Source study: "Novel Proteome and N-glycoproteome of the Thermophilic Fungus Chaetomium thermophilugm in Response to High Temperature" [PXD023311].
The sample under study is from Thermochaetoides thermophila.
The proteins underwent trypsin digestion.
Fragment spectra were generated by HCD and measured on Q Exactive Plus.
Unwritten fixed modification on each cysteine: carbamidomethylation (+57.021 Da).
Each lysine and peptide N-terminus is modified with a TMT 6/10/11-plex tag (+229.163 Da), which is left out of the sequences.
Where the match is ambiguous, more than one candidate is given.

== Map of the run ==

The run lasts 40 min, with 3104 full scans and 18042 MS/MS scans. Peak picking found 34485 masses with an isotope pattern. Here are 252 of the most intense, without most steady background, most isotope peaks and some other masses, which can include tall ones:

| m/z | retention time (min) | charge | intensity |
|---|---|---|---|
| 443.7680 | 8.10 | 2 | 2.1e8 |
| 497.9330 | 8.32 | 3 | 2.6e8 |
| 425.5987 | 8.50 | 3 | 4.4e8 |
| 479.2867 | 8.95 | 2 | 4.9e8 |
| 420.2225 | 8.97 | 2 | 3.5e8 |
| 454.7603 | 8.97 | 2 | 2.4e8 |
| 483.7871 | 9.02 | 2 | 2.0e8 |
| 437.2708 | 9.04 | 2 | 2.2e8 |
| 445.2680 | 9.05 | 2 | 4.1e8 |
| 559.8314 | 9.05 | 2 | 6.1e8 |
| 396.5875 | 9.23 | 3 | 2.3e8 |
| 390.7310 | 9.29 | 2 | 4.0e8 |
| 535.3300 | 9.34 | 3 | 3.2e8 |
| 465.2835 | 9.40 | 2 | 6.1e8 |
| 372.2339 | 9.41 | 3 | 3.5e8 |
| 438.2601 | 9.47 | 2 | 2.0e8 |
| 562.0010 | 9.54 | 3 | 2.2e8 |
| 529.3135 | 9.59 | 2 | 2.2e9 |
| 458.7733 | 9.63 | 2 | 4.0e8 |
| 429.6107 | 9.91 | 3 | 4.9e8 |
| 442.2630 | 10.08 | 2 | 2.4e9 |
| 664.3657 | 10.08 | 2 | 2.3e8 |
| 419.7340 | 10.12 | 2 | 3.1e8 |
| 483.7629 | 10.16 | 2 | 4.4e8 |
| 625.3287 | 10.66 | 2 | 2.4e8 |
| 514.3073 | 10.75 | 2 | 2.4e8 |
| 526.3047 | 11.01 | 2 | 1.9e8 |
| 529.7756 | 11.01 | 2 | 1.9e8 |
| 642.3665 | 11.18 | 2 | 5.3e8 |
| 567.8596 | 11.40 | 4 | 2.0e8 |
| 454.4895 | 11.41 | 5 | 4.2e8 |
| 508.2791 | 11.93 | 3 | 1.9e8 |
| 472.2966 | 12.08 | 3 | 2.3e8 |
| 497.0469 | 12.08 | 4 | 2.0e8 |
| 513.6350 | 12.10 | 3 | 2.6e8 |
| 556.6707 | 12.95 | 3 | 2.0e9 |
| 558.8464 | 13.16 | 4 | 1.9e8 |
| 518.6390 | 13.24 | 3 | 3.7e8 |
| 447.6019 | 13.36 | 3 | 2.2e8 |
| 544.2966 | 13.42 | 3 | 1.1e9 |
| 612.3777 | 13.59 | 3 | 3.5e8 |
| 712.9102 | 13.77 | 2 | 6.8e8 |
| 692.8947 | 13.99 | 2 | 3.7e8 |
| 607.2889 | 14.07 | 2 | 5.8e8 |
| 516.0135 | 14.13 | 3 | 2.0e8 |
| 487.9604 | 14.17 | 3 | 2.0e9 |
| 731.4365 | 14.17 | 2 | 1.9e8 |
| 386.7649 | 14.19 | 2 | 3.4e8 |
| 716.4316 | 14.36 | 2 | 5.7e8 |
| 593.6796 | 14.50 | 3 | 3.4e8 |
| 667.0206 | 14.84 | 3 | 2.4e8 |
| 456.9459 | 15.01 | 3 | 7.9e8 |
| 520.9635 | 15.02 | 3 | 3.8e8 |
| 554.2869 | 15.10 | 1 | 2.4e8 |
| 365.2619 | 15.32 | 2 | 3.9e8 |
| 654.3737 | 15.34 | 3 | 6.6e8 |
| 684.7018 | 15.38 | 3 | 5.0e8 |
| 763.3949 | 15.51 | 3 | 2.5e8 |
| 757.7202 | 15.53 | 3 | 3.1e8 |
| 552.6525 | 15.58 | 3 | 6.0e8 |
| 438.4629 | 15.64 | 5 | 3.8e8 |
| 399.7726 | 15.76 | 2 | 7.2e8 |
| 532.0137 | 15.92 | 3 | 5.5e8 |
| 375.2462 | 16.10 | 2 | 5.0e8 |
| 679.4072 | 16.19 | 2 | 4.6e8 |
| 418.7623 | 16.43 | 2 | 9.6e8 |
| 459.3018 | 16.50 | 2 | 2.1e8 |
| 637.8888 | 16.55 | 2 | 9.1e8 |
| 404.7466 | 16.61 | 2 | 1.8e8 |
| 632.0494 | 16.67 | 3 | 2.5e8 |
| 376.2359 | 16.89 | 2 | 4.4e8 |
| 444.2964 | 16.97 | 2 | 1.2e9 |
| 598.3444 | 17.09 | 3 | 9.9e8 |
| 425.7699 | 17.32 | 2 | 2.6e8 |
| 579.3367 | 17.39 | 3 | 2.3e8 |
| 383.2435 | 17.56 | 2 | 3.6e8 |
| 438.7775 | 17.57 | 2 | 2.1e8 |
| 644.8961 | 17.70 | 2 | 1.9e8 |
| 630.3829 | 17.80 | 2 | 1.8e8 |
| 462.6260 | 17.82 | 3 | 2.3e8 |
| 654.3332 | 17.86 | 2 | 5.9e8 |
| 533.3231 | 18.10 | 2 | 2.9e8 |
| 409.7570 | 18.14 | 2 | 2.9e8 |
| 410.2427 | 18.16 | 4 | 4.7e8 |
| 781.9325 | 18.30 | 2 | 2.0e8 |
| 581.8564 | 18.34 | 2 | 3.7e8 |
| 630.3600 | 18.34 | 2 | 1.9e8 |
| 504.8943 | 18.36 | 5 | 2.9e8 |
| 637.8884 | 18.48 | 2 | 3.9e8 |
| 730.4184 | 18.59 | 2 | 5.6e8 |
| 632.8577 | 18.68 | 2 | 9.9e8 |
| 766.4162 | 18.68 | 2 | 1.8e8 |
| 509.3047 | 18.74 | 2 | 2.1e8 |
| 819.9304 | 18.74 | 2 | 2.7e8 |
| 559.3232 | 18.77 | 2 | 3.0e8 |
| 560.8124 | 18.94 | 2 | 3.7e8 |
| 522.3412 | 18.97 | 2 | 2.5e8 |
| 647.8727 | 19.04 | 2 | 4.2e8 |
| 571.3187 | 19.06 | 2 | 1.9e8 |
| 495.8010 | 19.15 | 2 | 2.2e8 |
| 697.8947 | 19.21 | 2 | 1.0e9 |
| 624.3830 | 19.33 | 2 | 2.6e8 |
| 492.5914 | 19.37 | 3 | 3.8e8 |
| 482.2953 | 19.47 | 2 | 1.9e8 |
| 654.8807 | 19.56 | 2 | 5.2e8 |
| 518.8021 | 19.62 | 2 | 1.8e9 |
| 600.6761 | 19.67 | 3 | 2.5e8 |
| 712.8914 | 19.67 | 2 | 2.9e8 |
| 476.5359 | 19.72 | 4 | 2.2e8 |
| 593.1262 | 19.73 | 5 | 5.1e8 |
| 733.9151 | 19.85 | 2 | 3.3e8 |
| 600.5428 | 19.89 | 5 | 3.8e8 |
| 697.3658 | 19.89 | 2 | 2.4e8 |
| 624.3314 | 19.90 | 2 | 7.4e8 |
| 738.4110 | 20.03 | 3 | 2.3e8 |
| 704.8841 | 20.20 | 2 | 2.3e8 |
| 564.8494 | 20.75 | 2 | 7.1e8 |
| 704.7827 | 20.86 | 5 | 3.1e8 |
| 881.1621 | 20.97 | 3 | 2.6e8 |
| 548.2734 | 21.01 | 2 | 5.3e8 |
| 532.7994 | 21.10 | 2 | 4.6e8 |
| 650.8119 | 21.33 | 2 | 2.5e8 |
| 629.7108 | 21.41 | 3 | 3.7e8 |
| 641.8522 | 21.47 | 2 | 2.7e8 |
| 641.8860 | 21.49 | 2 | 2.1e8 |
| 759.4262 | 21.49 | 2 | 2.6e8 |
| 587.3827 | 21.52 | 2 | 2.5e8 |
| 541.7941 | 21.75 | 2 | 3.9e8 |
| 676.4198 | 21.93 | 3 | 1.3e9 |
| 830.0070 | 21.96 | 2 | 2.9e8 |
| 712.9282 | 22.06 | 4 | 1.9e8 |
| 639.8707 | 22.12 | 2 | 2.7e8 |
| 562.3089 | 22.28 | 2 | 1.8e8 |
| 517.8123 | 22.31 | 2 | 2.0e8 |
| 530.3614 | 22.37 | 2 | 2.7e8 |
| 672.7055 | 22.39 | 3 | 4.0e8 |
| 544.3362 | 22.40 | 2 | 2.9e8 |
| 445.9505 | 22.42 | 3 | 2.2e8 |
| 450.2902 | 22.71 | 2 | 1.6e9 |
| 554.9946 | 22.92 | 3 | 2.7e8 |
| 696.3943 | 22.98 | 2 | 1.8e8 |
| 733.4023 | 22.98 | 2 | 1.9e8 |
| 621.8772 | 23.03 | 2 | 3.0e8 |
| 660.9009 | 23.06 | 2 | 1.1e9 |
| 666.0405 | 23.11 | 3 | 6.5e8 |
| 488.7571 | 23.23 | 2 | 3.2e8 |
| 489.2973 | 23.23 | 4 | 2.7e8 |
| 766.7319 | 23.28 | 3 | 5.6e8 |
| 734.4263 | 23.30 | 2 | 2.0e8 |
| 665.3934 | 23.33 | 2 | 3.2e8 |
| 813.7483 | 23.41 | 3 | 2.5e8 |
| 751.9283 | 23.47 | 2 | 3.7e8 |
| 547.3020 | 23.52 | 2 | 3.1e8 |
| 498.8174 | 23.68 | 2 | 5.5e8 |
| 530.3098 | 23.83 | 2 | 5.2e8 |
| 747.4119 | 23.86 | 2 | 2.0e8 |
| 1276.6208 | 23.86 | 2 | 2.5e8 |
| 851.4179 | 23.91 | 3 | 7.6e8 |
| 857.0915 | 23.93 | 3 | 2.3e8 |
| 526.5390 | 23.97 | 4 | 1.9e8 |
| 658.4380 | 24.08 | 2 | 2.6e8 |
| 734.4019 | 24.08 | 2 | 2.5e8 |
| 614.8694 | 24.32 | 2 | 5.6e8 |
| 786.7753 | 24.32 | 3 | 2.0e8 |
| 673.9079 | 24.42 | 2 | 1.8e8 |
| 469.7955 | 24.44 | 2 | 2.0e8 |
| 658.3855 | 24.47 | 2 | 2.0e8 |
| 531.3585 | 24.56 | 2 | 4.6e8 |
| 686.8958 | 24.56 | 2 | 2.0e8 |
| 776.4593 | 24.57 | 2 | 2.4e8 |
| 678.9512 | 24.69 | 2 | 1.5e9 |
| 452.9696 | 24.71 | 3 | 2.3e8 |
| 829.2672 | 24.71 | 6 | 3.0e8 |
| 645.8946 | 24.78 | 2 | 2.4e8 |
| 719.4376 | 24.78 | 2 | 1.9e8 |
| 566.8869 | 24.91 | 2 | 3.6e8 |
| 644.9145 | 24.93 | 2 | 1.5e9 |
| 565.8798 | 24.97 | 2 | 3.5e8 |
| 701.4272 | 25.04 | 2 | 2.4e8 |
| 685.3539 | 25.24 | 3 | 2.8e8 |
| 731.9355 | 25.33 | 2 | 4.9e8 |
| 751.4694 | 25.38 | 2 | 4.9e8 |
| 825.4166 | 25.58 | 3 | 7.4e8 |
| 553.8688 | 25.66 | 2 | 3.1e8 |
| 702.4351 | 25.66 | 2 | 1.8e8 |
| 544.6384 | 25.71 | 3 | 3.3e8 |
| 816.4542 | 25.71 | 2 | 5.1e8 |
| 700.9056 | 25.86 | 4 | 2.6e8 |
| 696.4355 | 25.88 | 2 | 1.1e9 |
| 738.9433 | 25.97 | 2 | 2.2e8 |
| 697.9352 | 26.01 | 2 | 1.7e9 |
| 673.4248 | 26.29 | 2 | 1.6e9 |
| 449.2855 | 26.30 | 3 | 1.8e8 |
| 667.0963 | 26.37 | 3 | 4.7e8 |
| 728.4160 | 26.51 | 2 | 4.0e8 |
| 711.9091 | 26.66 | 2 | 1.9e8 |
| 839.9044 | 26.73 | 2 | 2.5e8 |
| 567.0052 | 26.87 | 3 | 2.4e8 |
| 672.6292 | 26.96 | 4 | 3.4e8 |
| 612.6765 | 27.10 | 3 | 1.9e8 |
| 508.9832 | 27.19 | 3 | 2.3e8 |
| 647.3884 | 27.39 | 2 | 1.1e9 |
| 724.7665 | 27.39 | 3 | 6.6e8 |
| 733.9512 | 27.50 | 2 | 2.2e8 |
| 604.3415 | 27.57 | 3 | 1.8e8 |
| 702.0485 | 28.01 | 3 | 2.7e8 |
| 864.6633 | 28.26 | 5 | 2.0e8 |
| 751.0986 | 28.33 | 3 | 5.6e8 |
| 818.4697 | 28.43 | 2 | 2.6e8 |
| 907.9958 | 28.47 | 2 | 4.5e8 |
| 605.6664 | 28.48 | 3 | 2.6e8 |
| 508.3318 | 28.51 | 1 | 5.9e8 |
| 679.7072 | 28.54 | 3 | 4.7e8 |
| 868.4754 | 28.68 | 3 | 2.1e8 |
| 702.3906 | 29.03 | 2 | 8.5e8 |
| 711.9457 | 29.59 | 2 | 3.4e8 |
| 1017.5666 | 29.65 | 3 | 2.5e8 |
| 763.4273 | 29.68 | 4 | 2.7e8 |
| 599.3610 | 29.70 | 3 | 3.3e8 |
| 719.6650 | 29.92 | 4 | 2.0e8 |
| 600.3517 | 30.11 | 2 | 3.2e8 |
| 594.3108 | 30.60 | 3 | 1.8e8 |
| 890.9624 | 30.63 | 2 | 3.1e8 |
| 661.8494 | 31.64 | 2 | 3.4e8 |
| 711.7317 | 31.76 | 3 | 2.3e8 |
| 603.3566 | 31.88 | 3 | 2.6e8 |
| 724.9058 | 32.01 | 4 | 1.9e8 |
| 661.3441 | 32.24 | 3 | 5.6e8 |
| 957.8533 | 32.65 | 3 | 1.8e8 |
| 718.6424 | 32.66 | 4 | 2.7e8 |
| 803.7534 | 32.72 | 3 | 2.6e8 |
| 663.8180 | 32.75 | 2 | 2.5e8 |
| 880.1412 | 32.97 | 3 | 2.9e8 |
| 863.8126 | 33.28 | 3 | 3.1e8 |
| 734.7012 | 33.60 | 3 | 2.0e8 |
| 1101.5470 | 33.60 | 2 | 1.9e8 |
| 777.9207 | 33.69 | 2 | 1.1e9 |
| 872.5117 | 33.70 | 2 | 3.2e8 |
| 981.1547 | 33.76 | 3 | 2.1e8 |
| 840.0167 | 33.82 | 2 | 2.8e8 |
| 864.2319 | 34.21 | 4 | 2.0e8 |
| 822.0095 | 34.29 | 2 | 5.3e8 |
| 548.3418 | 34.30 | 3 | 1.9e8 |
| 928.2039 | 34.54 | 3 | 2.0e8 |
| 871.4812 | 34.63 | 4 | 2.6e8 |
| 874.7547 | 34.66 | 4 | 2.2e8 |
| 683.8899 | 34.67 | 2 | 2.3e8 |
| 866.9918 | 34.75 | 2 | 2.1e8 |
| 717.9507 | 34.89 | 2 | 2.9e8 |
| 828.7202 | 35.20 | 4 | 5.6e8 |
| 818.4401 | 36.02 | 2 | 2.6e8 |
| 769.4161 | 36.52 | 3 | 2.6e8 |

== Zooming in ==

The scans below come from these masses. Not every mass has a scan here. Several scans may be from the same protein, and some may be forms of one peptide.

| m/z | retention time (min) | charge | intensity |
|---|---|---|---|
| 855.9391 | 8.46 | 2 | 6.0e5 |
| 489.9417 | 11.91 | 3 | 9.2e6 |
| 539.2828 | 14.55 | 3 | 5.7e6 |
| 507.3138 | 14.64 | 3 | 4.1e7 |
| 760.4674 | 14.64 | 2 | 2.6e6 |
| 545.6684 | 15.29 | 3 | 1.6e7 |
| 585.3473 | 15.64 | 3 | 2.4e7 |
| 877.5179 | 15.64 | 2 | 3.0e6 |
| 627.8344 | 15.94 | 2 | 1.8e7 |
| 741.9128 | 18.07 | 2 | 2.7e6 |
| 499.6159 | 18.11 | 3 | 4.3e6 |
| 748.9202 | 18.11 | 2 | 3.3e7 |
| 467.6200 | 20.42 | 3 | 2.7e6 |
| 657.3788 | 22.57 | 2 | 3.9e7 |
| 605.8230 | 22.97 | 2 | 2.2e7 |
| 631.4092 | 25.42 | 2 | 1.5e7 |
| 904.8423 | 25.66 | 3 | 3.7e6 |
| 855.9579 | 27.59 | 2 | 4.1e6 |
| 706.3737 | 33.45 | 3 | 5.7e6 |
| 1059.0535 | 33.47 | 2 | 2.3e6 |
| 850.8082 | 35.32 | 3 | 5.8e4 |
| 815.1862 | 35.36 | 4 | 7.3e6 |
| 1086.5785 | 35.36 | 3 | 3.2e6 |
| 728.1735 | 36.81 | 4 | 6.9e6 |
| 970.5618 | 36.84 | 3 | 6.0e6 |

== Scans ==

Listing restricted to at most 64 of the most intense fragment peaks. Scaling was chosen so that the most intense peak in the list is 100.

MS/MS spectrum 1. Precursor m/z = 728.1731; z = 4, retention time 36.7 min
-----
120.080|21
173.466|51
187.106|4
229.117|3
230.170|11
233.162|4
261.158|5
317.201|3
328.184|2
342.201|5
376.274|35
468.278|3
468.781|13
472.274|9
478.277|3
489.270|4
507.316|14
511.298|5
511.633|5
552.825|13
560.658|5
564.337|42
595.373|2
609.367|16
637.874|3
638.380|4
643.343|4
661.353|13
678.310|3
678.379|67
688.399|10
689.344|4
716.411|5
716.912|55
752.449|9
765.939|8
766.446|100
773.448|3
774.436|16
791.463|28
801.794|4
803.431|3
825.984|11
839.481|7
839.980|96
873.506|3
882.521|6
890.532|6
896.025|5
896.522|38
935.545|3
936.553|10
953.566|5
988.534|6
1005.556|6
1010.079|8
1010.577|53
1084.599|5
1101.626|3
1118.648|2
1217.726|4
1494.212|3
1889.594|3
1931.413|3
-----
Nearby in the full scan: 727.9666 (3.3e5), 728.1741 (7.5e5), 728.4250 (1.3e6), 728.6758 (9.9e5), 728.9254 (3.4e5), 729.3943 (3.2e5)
Candidate: SFKDPAIGTGVFLLDVLNGMK
Match confidence: 0.99
Protein: Fimbrin (CTHT_0045270, G0S9B9, Chaetomium thermophilum)
Interpreted peaks: imm(F) (120.080), internal LD (229.117), intact tag (230.170), internal FL-28 (233.162), internal FL (261.158), b1 (317.201), internal LDV (328.184), internal LLD (342.201), y1 (376.274), b4(2+) (468.781), internal FLLD (489.270), y2 (507.316), b6(2+) (552.825), y3 (564.337), b7(2+) (609.367), b8(2+) (637.874), b8(2+) iso1 (638.380), y4-17 (661.353), y4 (678.379), b9(2+) (688.399), b10(2+) (716.912), b11(2+) (766.446), y5-17 (774.436), y5 (791.463), b12(2+) (839.980), y6-17 (873.506), y6 (890.532), b13(2+) (896.522), b4 (936.553), y7-17 (988.534), y7 (1005.556), b15(2+) (1010.577), y8 (1118.648), b7 (1217.726)

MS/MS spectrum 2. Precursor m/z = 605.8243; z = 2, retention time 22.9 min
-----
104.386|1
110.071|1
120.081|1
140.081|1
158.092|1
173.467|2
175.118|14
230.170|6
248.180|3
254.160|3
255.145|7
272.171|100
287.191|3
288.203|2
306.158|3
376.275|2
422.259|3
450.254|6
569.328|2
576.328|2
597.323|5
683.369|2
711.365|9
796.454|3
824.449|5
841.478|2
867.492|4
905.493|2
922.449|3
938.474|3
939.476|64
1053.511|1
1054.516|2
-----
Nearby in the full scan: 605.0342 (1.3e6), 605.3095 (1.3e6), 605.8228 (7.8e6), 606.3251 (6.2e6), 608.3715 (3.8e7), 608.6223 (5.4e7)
Candidate: GYFNLDPR
Match confidence: 0.98
Protein: Uncharacterized protein (CTHT_0037870, G0S879, Chaetomium thermophilum)
Interpreted peaks: imm(F) (120.081), y1-17 (158.092), y1 (175.118), intact tag (230.170), y2-18 (254.160), y2-17 (255.145), y2 (272.171), b1 (287.191), a2 (422.259), b2 (450.254), a3 (569.328), b3 (597.323), a4 (683.369), b4 (711.365), a5 (796.454), b5 (824.449), b6-17 (922.449), b6 (939.476)

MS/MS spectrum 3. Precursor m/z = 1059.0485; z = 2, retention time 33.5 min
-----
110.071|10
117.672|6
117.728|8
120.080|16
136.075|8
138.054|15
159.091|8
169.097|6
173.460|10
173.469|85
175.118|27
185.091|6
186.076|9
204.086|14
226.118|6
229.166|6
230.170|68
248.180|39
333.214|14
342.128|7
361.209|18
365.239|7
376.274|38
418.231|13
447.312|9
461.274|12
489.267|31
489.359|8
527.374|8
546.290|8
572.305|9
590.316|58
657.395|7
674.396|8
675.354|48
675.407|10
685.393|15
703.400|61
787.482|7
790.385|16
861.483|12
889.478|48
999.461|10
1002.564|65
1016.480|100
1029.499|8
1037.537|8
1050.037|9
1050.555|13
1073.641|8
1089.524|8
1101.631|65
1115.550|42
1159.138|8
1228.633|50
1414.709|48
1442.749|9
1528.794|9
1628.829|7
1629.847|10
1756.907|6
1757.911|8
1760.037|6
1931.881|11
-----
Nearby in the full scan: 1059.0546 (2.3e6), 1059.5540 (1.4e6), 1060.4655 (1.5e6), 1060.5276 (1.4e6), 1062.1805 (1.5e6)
Candidate: MGATIWLVPEDICQVR
Match confidence: 0.90
Protein: Fimbrin (CTHT_0045270, G0S9B9, Chaetomium thermophilum)
Interpreted peaks: imm(W) (159.091), y1 (175.118), intact tag (230.170), a1 (333.214), internal PED (342.128), b1 (361.209), b2 (418.231), a3 (461.274), b3 (489.267), b4-18 (572.305), b4 (590.316), y5 (675.354), a5 (675.407), b5-18 (685.393), b5 (703.400), y6 (790.385), a6 (861.483), b6 (889.478), y8-17 (999.461), b7 (1002.564), y8 (1016.480), a8 (1073.641), b8 (1101.631), y9 (1115.550), y10 (1228.633), y11 (1414.709), b11 (1442.749), y13 (1628.829), y15 (1756.907), y15 iso1 (1757.911)

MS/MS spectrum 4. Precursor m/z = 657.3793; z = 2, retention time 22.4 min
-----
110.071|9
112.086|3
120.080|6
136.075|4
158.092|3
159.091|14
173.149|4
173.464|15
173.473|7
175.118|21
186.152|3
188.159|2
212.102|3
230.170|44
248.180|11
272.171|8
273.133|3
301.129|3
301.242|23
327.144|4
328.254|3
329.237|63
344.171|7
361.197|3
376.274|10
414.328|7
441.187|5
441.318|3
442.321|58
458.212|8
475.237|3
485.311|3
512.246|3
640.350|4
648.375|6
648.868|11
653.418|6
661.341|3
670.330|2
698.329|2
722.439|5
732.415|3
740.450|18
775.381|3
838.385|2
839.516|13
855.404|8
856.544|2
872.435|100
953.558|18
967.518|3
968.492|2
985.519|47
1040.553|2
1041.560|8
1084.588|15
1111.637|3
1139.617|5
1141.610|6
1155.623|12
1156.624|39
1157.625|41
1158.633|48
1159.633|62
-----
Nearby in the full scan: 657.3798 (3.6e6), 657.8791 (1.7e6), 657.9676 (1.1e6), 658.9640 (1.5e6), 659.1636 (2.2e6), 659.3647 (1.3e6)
Candidate: VIPNSVNWR
Match confidence: 0.99
Protein: Fimbrin (CTHT_0045270, G0S9B9, Chaetomium thermophilum)
Interpreted peaks: imm(R-17) (112.086), y1-17 (158.092), imm(W) (159.091), y1 (175.118), internal PN (212.102), intact tag (230.170), internal NW-28 (273.133), internal NW (301.129), a1 (301.242), b1 (329.237), y2-17 (344.171), y2 (361.197), a2 (414.328), b2 (442.321), y3-17 (458.212), y3 (475.237), internal PNSVN (512.246), parent-18(2+) (648.375), parent-17(2+) (648.868), b4 (653.418), y5 (661.341), b5-18 (722.439), b5 (740.450), y6 (775.381), b6 (839.516), y7-17 (855.404), y7 (872.435), b7 (953.558), y8-17 (968.492), y8 (985.519)

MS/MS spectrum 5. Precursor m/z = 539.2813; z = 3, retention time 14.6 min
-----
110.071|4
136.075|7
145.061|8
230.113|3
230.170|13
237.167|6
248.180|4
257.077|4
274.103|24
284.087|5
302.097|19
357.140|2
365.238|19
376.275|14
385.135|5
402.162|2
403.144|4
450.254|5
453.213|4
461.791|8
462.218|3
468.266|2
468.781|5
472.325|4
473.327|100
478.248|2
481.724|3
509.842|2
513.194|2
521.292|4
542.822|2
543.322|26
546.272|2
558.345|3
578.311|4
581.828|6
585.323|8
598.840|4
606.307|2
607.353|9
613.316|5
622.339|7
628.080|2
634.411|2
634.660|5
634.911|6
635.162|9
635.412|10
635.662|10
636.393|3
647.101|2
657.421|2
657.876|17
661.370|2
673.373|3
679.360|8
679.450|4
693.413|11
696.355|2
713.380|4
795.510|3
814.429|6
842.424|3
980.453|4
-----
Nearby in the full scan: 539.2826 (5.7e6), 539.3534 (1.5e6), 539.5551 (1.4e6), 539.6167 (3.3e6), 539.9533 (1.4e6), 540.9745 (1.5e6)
Candidate: no reliable match

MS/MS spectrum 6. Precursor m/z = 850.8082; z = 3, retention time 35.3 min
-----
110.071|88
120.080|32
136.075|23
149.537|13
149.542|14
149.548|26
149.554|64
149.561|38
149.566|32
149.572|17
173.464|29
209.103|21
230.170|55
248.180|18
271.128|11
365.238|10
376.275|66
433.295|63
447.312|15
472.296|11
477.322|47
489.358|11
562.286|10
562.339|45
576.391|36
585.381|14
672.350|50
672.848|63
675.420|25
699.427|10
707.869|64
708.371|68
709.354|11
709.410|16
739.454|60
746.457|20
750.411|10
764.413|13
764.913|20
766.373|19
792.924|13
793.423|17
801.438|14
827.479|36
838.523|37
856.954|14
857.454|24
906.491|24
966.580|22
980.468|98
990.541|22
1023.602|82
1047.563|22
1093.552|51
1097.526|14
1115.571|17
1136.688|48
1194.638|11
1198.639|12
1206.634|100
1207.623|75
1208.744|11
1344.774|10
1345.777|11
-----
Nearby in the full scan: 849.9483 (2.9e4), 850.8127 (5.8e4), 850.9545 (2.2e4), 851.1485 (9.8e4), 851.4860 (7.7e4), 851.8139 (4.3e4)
Candidate: MNSFGVDILHAIGQVYVTK
Match confidence: 0.99
Protein: J domain-containing protein (CTHT_0047810, G0SAU4, Chaetomium thermophilum)
Interpreted peaks: imm(H) (110.071), imm(F) (120.080), imm(Y) (136.075), internal HA (209.103), intact tag (230.170), y1 (376.275), y2 (477.322), b3 (562.286), y3 (576.391), b10(2+) (672.350), b10(2+) iso1 (672.848), b11(2+) (707.869), b11(2+) iso1 (708.371), b4 (709.354), y4 (739.454), b12(2+) (764.413), b12(2+) iso1 (764.913), b5 (766.373), b13(2+) (792.924), b13(2+) iso1 (793.423), y5 (838.523), b14(2+) (856.954), b14(2+) iso1 (857.454), b15(2+) (906.491), y6 (966.580), b7 (980.468), y7 (1023.602), b8 (1093.552), y8 (1136.688), b9 (1206.634), y10 (1344.774), y10 iso1 (1345.777)

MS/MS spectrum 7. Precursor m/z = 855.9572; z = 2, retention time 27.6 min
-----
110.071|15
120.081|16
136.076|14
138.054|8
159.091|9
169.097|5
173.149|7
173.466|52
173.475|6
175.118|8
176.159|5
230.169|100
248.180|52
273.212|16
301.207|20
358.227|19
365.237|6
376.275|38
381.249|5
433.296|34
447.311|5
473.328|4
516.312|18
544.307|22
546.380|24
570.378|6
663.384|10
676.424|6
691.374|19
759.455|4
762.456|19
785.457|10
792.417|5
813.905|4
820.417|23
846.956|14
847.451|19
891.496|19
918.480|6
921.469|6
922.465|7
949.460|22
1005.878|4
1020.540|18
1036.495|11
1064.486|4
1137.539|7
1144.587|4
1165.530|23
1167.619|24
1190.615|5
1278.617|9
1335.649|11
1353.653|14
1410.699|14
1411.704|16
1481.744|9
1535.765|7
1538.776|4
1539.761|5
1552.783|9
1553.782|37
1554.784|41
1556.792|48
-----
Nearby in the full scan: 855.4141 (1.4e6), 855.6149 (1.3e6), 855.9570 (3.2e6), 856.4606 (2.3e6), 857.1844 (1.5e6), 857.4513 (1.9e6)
Candidate: AGWFEESELGK
Match confidence: 0.99
Protein: DUF2470 domain-containing protein (CTHT_0006410, G0RYE5, Chaetomium thermophilum)
Interpreted peaks: imm(F) (120.081), imm(W) (159.091), intact tag (230.169), a1 (273.212), b1 (301.207), b2 (358.227), y1 (376.275), y2 (433.296), a3 (516.312), b3 (544.307), y3 (546.380), a4 (663.384), b4 (691.374), y5 (762.456), a5 (792.417), b5 (820.417), parent-18(2+) (846.956), parent-17(2+) (847.451), y6 (891.496), a6 (921.469), a6 iso1 (922.465), b6 (949.460), y7 (1020.540), b7 (1036.495), a8 (1137.539), b8 (1165.530), b9 (1278.617), b10 (1335.649), y10 (1410.699), y10 iso1 (1411.704)

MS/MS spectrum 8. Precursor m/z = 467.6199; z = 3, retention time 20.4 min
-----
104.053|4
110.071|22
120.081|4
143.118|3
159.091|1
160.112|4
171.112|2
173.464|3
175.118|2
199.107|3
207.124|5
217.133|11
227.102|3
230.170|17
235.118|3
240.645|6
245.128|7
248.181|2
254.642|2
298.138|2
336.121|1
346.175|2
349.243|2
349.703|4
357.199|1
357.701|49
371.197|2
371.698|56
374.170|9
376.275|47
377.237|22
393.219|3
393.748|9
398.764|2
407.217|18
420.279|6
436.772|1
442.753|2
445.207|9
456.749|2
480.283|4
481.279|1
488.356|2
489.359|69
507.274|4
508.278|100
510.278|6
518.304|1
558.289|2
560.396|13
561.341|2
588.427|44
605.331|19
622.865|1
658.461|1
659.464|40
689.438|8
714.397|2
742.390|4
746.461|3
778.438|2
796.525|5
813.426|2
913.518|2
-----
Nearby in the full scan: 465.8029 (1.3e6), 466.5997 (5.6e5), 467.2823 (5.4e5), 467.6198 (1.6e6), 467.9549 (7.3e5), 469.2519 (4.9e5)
Candidate: FMPHAVLK
Match confidence: 0.99
Protein: Putative pre-mRNA splicing factor (CTHT_0071250, G0SFL3, Chaetomium thermophilum)
Interpreted peaks: imm(M) (104.053), imm(H) (110.071), imm(F) (120.081), internal AV-28 (143.118), internal AV (171.112), internal PH-28 (207.124), intact tag (230.170), internal PH (235.118), a1 (349.243), b4(2+) (371.698), y1 (376.275), b1 (377.237), y5(2+) (398.764), b5(2+) (407.217), b6(2+) (456.749), a2 (480.283), y2 (489.359), b2 (508.278), internal PHAVL (518.304), y3 (588.427), b3 (605.331), y4 (659.464), a4 (714.397), b4 (742.390), y5 (796.525), b5 (813.426)

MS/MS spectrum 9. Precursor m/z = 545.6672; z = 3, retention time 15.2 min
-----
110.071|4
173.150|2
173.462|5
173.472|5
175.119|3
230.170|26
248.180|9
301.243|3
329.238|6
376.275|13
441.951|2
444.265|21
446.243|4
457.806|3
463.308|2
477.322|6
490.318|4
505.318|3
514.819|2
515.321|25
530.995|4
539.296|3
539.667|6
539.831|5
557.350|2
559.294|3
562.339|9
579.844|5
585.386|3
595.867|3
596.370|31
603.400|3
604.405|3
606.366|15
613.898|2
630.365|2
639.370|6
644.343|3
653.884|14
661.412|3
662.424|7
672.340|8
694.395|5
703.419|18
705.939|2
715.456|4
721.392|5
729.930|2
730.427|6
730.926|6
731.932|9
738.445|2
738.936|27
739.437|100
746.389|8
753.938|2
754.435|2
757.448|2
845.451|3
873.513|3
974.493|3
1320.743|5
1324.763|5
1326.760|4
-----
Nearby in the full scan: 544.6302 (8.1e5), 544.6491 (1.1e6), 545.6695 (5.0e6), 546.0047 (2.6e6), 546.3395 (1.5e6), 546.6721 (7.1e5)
Candidate: VDIKDETK
Match confidence: 0.99
Protein: Putative ubiquitin fusion degradation protein (CTHT_0001560, G0RZ35, Chaetomium thermophilum)
Interpreted peaks: intact tag (230.170), a1 (301.243), b1 (329.238), y1 (376.275), b2 (444.265), b4(2+) (457.806), y2 (477.322), b5(2+) (515.321), parent-18(3+) (539.667), y5(2+) (539.831), b3 (557.350), b6(2+) (579.844), y6(2+) (596.370), y3 (606.366), b7(2+) (630.365), y7(2+) (653.884), y4 (721.392)

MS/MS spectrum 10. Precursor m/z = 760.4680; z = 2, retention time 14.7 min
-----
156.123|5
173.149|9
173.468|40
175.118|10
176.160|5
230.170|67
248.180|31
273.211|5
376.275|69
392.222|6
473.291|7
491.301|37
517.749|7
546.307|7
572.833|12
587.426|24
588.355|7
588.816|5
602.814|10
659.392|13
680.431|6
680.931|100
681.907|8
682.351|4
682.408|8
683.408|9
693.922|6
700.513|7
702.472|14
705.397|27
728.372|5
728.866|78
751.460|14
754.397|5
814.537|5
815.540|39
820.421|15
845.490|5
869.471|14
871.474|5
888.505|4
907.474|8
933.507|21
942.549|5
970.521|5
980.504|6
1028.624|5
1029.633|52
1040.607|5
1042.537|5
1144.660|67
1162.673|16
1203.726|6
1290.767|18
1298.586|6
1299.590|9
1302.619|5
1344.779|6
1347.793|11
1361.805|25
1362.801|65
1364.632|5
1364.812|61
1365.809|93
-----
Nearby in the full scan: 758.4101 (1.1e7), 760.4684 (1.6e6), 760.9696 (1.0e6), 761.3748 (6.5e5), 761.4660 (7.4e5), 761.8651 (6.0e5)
Candidate: KLDVDDK
Match confidence: 0.98
Protein: Fimbrin (CTHT_0045270, G0S9B9, Chaetomium thermophilum)
Interpreted peaks: intact tag (230.170), y1 (376.275), y2-18 (473.291), y2 (491.301), b6(2+) (572.833), b1 (587.426), b2 (700.513), y4 (705.397), parent-18(2+) (751.460), b3 (815.540), y5 (820.421), y6 (933.507), b5 (1029.633), b6 (1144.660)

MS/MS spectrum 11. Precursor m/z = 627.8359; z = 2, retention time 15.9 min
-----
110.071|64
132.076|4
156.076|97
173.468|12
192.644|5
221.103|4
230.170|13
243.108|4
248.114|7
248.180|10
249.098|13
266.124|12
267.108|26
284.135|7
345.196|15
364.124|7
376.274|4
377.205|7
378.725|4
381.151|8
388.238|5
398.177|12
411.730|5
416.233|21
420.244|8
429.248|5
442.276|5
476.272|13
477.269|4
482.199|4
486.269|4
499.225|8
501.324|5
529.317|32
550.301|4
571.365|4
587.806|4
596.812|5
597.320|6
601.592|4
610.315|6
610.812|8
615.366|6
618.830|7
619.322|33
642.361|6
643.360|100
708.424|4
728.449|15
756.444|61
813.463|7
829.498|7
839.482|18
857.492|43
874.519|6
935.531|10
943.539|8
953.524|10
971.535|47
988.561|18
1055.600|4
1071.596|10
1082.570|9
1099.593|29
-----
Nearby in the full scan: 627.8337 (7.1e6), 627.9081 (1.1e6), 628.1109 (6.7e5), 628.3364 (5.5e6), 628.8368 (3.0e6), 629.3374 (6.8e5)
Candidate: DALNLTNQH
Match confidence: 0.99
Protein: Putative 60S ribosomal protein (CTHT_0070250, G0SHJ6, Chaetomium thermophilum)
Interpreted peaks: imm(H) (110.071), y1 (156.076), intact tag (230.170), internal NQ (243.108), y2-18 (266.124), y2-17 (267.108), y2 (284.135), b1 (345.196), y3-17 (381.151), a2 (388.238), y3 (398.177), b2 (416.233), y4-17 (482.199), y4 (499.225), a3 (501.324), b3 (529.317), a4 (615.366), parent-18(2+) (618.830), parent-17(2+) (619.322), b4 (643.360), a5 (728.449), b5 (756.444), a6 (829.498), b6-18 (839.482), b6 (857.492), a7 (943.539), b7-18 (953.524), b7 (971.535), a8 (1071.596), b8-17 (1082.570), b8 (1099.593)

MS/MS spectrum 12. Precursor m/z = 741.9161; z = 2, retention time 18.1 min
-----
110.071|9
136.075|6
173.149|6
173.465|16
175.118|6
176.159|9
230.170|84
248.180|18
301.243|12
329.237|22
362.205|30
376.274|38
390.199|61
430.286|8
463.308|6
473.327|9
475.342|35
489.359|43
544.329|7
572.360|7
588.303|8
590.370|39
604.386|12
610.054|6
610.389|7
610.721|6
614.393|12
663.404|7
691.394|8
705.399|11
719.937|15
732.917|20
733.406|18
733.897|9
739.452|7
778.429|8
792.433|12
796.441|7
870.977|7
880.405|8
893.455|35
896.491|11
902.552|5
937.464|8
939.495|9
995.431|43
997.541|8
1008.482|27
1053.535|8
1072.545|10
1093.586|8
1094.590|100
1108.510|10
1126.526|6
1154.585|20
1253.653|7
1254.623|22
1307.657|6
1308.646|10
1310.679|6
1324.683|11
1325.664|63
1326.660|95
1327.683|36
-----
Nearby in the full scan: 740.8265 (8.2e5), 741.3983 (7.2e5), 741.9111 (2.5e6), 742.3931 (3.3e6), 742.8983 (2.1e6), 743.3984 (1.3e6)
Candidate: VTNFSN[+0.9840]DVK
Match confidence: 0.99
Protein: Fimbrin (CTHT_0045270, G0S9B9, Chaetomium thermophilum)
Interpreted peaks: intact tag (230.170), a1 (301.243), b1 (329.237), y1 (376.274), b2 (430.286), y2 (475.342), b3 (544.329), y3-18 (572.360), y3 (590.370), a4 (663.404), b4 (691.394), y4 (705.399), b5 (778.429), y5 (792.433), b6 (893.455), y6 (939.495), b7 (1008.482), y7 (1053.535), y8 (1154.585)

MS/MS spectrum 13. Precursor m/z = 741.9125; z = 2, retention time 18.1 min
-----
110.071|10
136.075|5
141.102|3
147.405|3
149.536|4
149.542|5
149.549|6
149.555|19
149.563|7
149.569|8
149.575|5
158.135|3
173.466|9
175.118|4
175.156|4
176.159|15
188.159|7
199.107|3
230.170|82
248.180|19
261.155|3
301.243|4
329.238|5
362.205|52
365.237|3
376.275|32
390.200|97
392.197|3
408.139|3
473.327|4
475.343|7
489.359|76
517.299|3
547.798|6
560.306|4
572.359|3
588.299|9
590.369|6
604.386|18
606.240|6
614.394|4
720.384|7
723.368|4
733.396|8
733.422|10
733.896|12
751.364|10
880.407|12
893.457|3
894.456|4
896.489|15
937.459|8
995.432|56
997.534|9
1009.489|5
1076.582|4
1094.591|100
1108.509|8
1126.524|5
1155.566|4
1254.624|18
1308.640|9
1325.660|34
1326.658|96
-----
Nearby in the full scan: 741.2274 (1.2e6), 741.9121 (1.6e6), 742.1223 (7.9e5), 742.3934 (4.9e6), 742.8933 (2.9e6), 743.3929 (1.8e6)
Candidate: VTNFSN[+0.9840]DVK
Match confidence: 0.20
Not ruled out: VTN[+0.9840]FSNDVK - 0.10
Protein: Fimbrin (CTHT_0045270, G0S9B9, Chaetomium thermophilum), if the peptide is right
Interpreted peaks (first sequence): intact tag (230.170), a1 (301.243), b1 (329.238), y1 (376.275), y2 (475.343), y3-18 (572.359), y3 (590.369), parent-17(2+) (733.396), parent-17(2+) iso1 (733.896), b6 (893.457), b6 iso1 (894.456)

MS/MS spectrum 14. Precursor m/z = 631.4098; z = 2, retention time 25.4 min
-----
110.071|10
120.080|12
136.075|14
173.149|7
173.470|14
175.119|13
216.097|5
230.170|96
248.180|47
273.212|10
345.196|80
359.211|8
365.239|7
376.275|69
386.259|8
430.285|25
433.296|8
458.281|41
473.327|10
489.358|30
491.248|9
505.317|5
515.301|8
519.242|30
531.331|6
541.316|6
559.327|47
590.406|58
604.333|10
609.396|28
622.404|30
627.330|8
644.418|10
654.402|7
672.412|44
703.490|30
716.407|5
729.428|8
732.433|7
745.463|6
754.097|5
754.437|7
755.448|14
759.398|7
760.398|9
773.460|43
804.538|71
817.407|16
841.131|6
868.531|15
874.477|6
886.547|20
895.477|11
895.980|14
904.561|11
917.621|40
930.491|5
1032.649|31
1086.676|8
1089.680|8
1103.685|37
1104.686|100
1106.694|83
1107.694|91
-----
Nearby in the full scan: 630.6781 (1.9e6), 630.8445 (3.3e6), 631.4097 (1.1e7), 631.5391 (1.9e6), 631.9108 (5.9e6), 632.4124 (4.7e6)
Candidate: DITLTLK
Match confidence: 0.99
Protein: Fimbrin (CTHT_0045270, G0S9B9, Chaetomium thermophilum)
Interpreted peaks: intact tag (230.170), b1 (345.196), y1 (376.275), a2 (430.285), b2 (458.281), y2 (489.358), a3 (531.331), b3-18 (541.316), b3 (559.327), y3 (590.406), parent-18(2+) (622.404), a4 (644.418), b4-18 (654.402), b4 (672.412), y4 (703.490), a5 (745.463), b5-18 (755.448), b5 (773.460), y5 (804.538), b6-18 (868.531), b6 (886.547), y6 (917.621)

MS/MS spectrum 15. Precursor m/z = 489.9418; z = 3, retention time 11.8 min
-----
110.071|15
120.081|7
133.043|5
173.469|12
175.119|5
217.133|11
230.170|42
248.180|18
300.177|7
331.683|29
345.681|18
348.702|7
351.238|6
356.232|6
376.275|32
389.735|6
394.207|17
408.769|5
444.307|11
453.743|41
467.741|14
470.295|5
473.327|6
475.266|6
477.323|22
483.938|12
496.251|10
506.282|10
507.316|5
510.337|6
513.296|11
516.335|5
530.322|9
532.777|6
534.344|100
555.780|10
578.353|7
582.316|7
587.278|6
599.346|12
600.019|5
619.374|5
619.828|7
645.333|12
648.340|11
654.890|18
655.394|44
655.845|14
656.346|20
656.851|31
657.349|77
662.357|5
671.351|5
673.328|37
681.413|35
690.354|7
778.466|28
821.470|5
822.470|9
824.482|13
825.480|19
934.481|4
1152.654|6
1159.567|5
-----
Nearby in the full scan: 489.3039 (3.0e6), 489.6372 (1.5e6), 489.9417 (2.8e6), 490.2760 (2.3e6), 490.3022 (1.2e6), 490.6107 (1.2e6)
Candidate: RGSCPFGTK
Match confidence: 0.99
Protein: Peptide hydrolase (CTHT_0037000, G0S7N9, Chaetomium thermophilum)
Interpreted peaks: imm(F) (120.081), imm(C(cam)) (133.043), intact tag (230.170), b4(2+) (345.681), y1 (376.275), y5(2+) (389.735), b5(2+) (394.207), b6(2+) (467.741), y2 (477.323), parent-18(3+) (483.938), b7(2+) (496.251), b3-17 (513.296), y3-18 (516.335), b3 (530.322), y8-18(2+) (532.777), y3 (534.344), a4 (662.357), b4-17 (673.328), y4 (681.413), b4 (690.354), y5 (778.466), b6 (934.481)

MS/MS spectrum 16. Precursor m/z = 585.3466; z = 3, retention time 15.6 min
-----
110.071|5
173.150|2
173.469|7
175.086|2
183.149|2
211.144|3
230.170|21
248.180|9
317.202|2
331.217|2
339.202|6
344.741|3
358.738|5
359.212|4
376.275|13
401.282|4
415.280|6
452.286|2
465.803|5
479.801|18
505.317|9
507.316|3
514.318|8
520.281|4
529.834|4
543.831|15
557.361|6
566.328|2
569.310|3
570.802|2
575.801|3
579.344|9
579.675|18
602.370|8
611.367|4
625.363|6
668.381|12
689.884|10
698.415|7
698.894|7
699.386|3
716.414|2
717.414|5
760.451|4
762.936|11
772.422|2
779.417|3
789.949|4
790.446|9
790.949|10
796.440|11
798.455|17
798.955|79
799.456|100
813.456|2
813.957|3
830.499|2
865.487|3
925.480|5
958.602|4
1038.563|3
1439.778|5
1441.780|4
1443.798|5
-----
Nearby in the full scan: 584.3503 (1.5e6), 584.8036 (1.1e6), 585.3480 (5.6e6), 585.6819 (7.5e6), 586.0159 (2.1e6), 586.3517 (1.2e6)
Candidate: EKLEQYEK
Match confidence: 0.99
Protein: J domain-containing protein (CTHT_0047810, G0SAU4, Chaetomium thermophilum)
Interpreted peaks: intact tag (230.170), a1 (331.217), b2(2+) (358.738), b1 (359.212), y1 (376.275), b3(2+) (415.280), b4(2+) (479.801), y2 (505.317), b5(2+) (543.831), parent-18(3+) (579.344), parent-17(3+) (579.675), b6(2+) (625.363), y3 (668.381), b7(2+) (689.884), y7(2+) (698.415), y4-17 (779.417), y4 (796.440), y5 (925.480), b4 (958.602), y6 (1038.563)

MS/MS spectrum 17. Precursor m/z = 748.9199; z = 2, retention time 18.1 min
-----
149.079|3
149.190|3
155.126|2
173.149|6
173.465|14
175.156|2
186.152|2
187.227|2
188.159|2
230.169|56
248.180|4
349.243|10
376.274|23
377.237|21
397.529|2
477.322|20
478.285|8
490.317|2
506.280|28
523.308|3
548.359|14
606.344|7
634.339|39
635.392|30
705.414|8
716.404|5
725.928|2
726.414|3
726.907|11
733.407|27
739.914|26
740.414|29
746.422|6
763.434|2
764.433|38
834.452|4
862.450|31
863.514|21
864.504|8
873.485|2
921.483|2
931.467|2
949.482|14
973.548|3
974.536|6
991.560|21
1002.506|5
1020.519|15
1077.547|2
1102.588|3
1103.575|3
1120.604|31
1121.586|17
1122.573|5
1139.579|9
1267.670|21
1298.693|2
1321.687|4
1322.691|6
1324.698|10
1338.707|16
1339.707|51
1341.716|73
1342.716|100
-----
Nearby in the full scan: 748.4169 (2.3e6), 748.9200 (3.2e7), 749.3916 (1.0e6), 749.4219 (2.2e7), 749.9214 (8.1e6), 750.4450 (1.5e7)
Candidate: FEQVESATK
Match confidence: 0.99
Protein: Splicing factor U2AF subunit (CTHT_0003520, G0RZM8, Chaetomium thermophilum)
Interpreted peaks: intact tag (230.169), a1 (349.243), y1 (376.274), b1 (377.237), y2 (477.322), a2 (478.285), b2 (506.280), y3 (548.359), a3 (606.344), b3 (634.339), y4 (635.392), a4 (705.414), b4 (733.407), parent-18(2+) (739.914), parent-17(2+) (740.414), y5-18 (746.422), y5 (764.433), a5 (834.452), b5 (862.450), a6 (921.483), b6-18 (931.467), b6 (949.482), y7-18 (973.548), y7-17 (974.536), y7 (991.560), b7-18 (1002.506), b7 (1020.519), y8-18 (1102.588), y8 (1120.604)

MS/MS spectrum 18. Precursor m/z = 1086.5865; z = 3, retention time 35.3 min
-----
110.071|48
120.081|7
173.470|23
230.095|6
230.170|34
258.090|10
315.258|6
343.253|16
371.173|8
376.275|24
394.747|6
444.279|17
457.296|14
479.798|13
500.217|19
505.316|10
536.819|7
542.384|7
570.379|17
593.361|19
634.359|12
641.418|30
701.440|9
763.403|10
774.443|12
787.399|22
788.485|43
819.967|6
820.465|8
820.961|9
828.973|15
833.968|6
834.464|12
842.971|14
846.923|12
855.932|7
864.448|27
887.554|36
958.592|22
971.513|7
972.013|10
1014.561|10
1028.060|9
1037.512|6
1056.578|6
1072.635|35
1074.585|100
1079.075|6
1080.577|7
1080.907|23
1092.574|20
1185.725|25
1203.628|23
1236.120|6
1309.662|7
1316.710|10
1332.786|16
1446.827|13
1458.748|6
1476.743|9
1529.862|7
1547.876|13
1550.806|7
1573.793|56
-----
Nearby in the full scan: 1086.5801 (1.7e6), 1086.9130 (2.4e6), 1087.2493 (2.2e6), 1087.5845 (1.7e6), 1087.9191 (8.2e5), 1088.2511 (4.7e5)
Candidate: LNLAFVANLFNTHPCLEPITEEEK
Match confidence: 0.90
Protein: Fimbrin (CTHT_0045270, G0S9B9, Chaetomium thermophilum)
Interpreted peaks: imm(H) (110.071), imm(F) (120.081), internal PC-28 (230.095), intact tag (230.170), internal PC (258.090), a1 (315.258), b1 (343.253), internal PCL (371.173), y1 (376.275), b2 (457.296), internal PCLE (500.217), y2 (505.316), a3 (542.384), b3 (570.379), y3 (634.359), b4 (641.418), y4 (763.403), y11(2+) (787.399), b5 (788.485), b13-18(2+) (833.968), b13-17(2+) (834.464), b13(2+) (842.971), y12-18(2+) (846.923), y12(2+) (855.932), y5 (864.448), b6 (887.554), b7 (958.592), b15(2+) (971.513), b15(2+) iso1 (972.013), b16(2+) (1028.060), y7-18 (1056.578), b8 (1072.635), y7 (1074.585), parent-18(3+) (1080.577), parent-17(3+) (1080.907), b17(2+) (1092.574), b9 (1185.725), y8 (1203.628), y9 (1316.710), b10 (1332.786), b11 (1446.827), y10 (1476.743), b12-18 (1529.862), b12 (1547.876), y11 (1573.793)

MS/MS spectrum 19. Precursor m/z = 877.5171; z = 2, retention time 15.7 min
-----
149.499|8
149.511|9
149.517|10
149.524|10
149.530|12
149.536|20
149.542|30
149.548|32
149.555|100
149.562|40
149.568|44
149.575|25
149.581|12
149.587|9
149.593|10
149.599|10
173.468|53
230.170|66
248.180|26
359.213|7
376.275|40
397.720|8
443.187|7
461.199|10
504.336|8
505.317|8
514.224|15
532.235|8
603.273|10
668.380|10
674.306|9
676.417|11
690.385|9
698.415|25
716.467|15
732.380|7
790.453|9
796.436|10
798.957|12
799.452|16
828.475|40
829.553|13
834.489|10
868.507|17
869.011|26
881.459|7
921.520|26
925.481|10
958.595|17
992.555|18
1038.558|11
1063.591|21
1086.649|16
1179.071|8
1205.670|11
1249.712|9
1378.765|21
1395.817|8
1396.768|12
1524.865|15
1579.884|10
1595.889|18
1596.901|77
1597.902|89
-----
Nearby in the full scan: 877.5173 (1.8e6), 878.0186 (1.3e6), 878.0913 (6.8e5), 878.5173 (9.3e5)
Same neutral mass as scan 16, at another charge and at about the same time. Recurring here: that scan's b4, y1, y2, y3, y4, y5, y6 and y7(2+).
Candidate: EKLEQYEK
Match confidence: 0.99
Protein: J domain-containing protein (CTHT_0047810, G0SAU4, Chaetomium thermophilum)
Interpreted peaks: intact tag (230.170), b1 (359.213), y1 (376.275), y2 (505.317), y3 (668.380), y7(2+) (698.415), b2 (716.467), y4 (796.436), b3 (829.553), parent-18(2+) (868.507), parent-17(2+) (869.011), y5 (925.481), b4 (958.595), y6 (1038.558), b5 (1086.649), b6 (1249.712), b7 (1378.765), y7 (1395.817)

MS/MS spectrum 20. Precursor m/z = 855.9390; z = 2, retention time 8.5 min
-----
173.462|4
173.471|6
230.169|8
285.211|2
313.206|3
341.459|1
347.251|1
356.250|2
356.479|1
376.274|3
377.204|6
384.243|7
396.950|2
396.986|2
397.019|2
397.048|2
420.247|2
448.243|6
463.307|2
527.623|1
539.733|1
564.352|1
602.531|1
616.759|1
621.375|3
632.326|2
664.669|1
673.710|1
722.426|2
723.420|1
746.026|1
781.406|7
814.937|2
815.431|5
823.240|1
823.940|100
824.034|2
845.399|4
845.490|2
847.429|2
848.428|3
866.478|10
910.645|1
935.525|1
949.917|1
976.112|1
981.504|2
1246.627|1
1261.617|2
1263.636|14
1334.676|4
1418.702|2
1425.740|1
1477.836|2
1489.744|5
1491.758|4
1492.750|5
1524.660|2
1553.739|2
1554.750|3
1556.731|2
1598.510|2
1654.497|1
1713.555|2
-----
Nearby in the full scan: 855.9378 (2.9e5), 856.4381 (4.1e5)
Candidate: M[+15.9949]APGQDGSTGTSK
Match confidence: 0.99
Protein: Bromo domain-containing protein (CTHT_0058510, G0SCV5, Chaetomium thermophilum)
Interpreted peaks: intact tag (230.169), y1 (376.274), b1 (377.204), b2-64 (384.243), a2 (420.247), b2 (448.243), y2 (463.307), y3 (564.352), y4 (621.375), y11(2+) (632.326), y5 (722.426), b6-64 (781.406), parent-64(2+) (823.940), b6 (845.399), parent-17(2+) (847.429), y7 (866.478), y8 (981.504), y11-17 (1246.627), y11 (1263.636), y12 (1334.676)

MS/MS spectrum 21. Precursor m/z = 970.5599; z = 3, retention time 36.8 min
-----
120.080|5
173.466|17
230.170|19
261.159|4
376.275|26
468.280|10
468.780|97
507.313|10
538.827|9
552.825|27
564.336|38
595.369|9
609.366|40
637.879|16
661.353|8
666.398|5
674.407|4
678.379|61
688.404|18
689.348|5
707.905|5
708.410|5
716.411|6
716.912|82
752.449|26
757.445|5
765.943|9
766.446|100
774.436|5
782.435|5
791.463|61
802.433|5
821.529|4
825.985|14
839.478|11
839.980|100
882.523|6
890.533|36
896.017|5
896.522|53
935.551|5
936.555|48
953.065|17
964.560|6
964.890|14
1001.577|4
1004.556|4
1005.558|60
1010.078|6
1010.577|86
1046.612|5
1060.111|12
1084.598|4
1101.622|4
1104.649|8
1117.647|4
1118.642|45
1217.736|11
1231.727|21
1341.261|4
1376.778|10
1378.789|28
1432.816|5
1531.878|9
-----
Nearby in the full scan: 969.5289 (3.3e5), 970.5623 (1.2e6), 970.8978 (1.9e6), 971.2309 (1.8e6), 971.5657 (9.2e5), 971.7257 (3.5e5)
The same neutral mass as scan 1, in a different charge state and at about the same time. Recurring here: scan 1's y1, y2, y3, y4, y5, y6, y7 and y8.
Candidate: SFKDPAIGTGVFLLDVLNGMK
Match confidence: 0.99
Protein: Fimbrin (CTHT_0045270, G0S9B9, Chaetomium thermophilum)
Interpreted peaks: imm(F) (120.080), intact tag (230.170), internal FL (261.159), y1 (376.275), b4(2+) (468.780), y2 (507.313), b6(2+) (552.825), y3 (564.336), b7(2+) (609.366), b8(2+) (637.879), y4-17 (661.353), y4 (678.379), b9(2+) (688.404), b10-18(2+) (707.905), b10-18(2+) iso1 (708.410), b10(2+) (716.912), b11-18(2+) (757.445), b11(2+) (766.446), y5-17 (774.436), y5 (791.463), b3 (821.529), b12(2+) (839.980), y6 (890.533), b13(2+) (896.522), b4 (936.555), b14(2+) (953.065), parent-18(3+) (964.560), parent-17(3+) (964.890), b15-18(2+) (1001.577), y7 (1005.558), b15(2+) (1010.577), b16(2+) (1060.111), y8-17 (1101.622), b6 (1104.649), y8 (1118.642), b7 (1217.736), y9 (1231.727), y10 (1378.789), b10 (1432.816), b11 (1531.878)

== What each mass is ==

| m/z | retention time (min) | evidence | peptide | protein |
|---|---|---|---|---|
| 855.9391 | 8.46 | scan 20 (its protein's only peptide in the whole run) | M[+15.9949]APGQDGSTGTSK | Bromo domain-containing protein (G0SCV5) (rests on one peptide) |
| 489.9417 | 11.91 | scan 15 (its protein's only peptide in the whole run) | RGSCPFGTK | Peptide hydrolase (G0S7N9) (rests on one peptide) |
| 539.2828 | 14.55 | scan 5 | unlabelled | - |
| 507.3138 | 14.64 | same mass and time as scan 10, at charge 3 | KLDVDDK | Fimbrin (G0S9B9) |
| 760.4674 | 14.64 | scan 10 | KLDVDDK | Fimbrin (G0S9B9) |
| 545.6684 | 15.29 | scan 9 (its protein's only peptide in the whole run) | VDIKDETK | Putative ubiquitin fusion degradation protein (G0RZ35) (rests on one peptide) |
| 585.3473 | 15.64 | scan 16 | EKLEQYEK | J domain-containing protein (G0SAU4) |
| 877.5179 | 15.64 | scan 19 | EKLEQYEK | J domain-containing protein (G0SAU4) |
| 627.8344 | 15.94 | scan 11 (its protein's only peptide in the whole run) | DALNLTNQH | Putative 60S ribosomal protein (G0SHJ6) (rests on one peptide) |
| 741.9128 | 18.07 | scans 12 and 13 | VTNFSN[+0.9840]DVK | Fimbrin (G0S9B9) |
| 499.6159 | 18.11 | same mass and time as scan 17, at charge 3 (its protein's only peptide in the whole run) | FEQVESATK | Splicing factor U2AF subunit (G0RZM8) (rests on one peptide) |
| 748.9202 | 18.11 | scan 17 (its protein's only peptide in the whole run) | FEQVESATK | Splicing factor U2AF subunit (G0RZM8) (rests on one peptide) |
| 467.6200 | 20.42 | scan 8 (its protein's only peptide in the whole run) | FMPHAVLK | Putative pre-mRNA splicing factor (G0SFL3) (rests on one peptide) |
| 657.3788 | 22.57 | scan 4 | VIPNSVNWR | Fimbrin (G0S9B9) |
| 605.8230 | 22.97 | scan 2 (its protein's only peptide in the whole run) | GYFNLDPR | Uncharacterized protein (G0S879) (rests on one peptide) |
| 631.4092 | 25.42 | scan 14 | DITLTLK | Fimbrin (G0S9B9) |
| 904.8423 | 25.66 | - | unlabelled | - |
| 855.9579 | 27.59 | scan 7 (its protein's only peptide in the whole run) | AGWFEESELGK | DUF2470 domain-containing protein (G0RYE5) (rests on one peptide) |
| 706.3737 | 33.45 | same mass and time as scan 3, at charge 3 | MGATIWLVPEDICQVR | Fimbrin (G0S9B9) |
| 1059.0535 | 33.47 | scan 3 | MGATIWLVPEDICQVR | Fimbrin (G0S9B9) |
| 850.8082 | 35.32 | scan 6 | MNSFGVDILHAIGQVYVTK | J domain-containing protein (G0SAU4) |
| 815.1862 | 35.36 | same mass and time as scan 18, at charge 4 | LNLAFVANLFNTHPCLEPITEEEK | Fimbrin (G0S9B9) |
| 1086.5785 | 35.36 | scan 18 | LNLAFVANLFNTHPCLEPITEEEK | Fimbrin (G0S9B9) |
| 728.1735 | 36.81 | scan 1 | SFKDPAIGTGVFLLDVLNGMK | Fimbrin (G0S9B9) |
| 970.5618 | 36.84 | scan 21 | SFKDPAIGTGVFLLDVLNGMK | Fimbrin (G0S9B9) |

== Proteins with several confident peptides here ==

- Scans 1, 3, 4, 10, 12, 14, 18 and 21: 7 peptides of Fimbrin (CTHT_0045270, G0S9B9, Chaetomium thermophilum). These scans cover residues 29-35, 311-319, 379-402, 452-460, 522-528, 563-583 and 615-630 of its 651 residues. Scan 13 may belong here too.
- Scans 6, 16 and 19: 2 peptides of J domain-containing protein (CTHT_0047810, G0SAU4, Chaetomium thermophilum). These scans cover residues 230-237 and 288-306 of its 510 residues.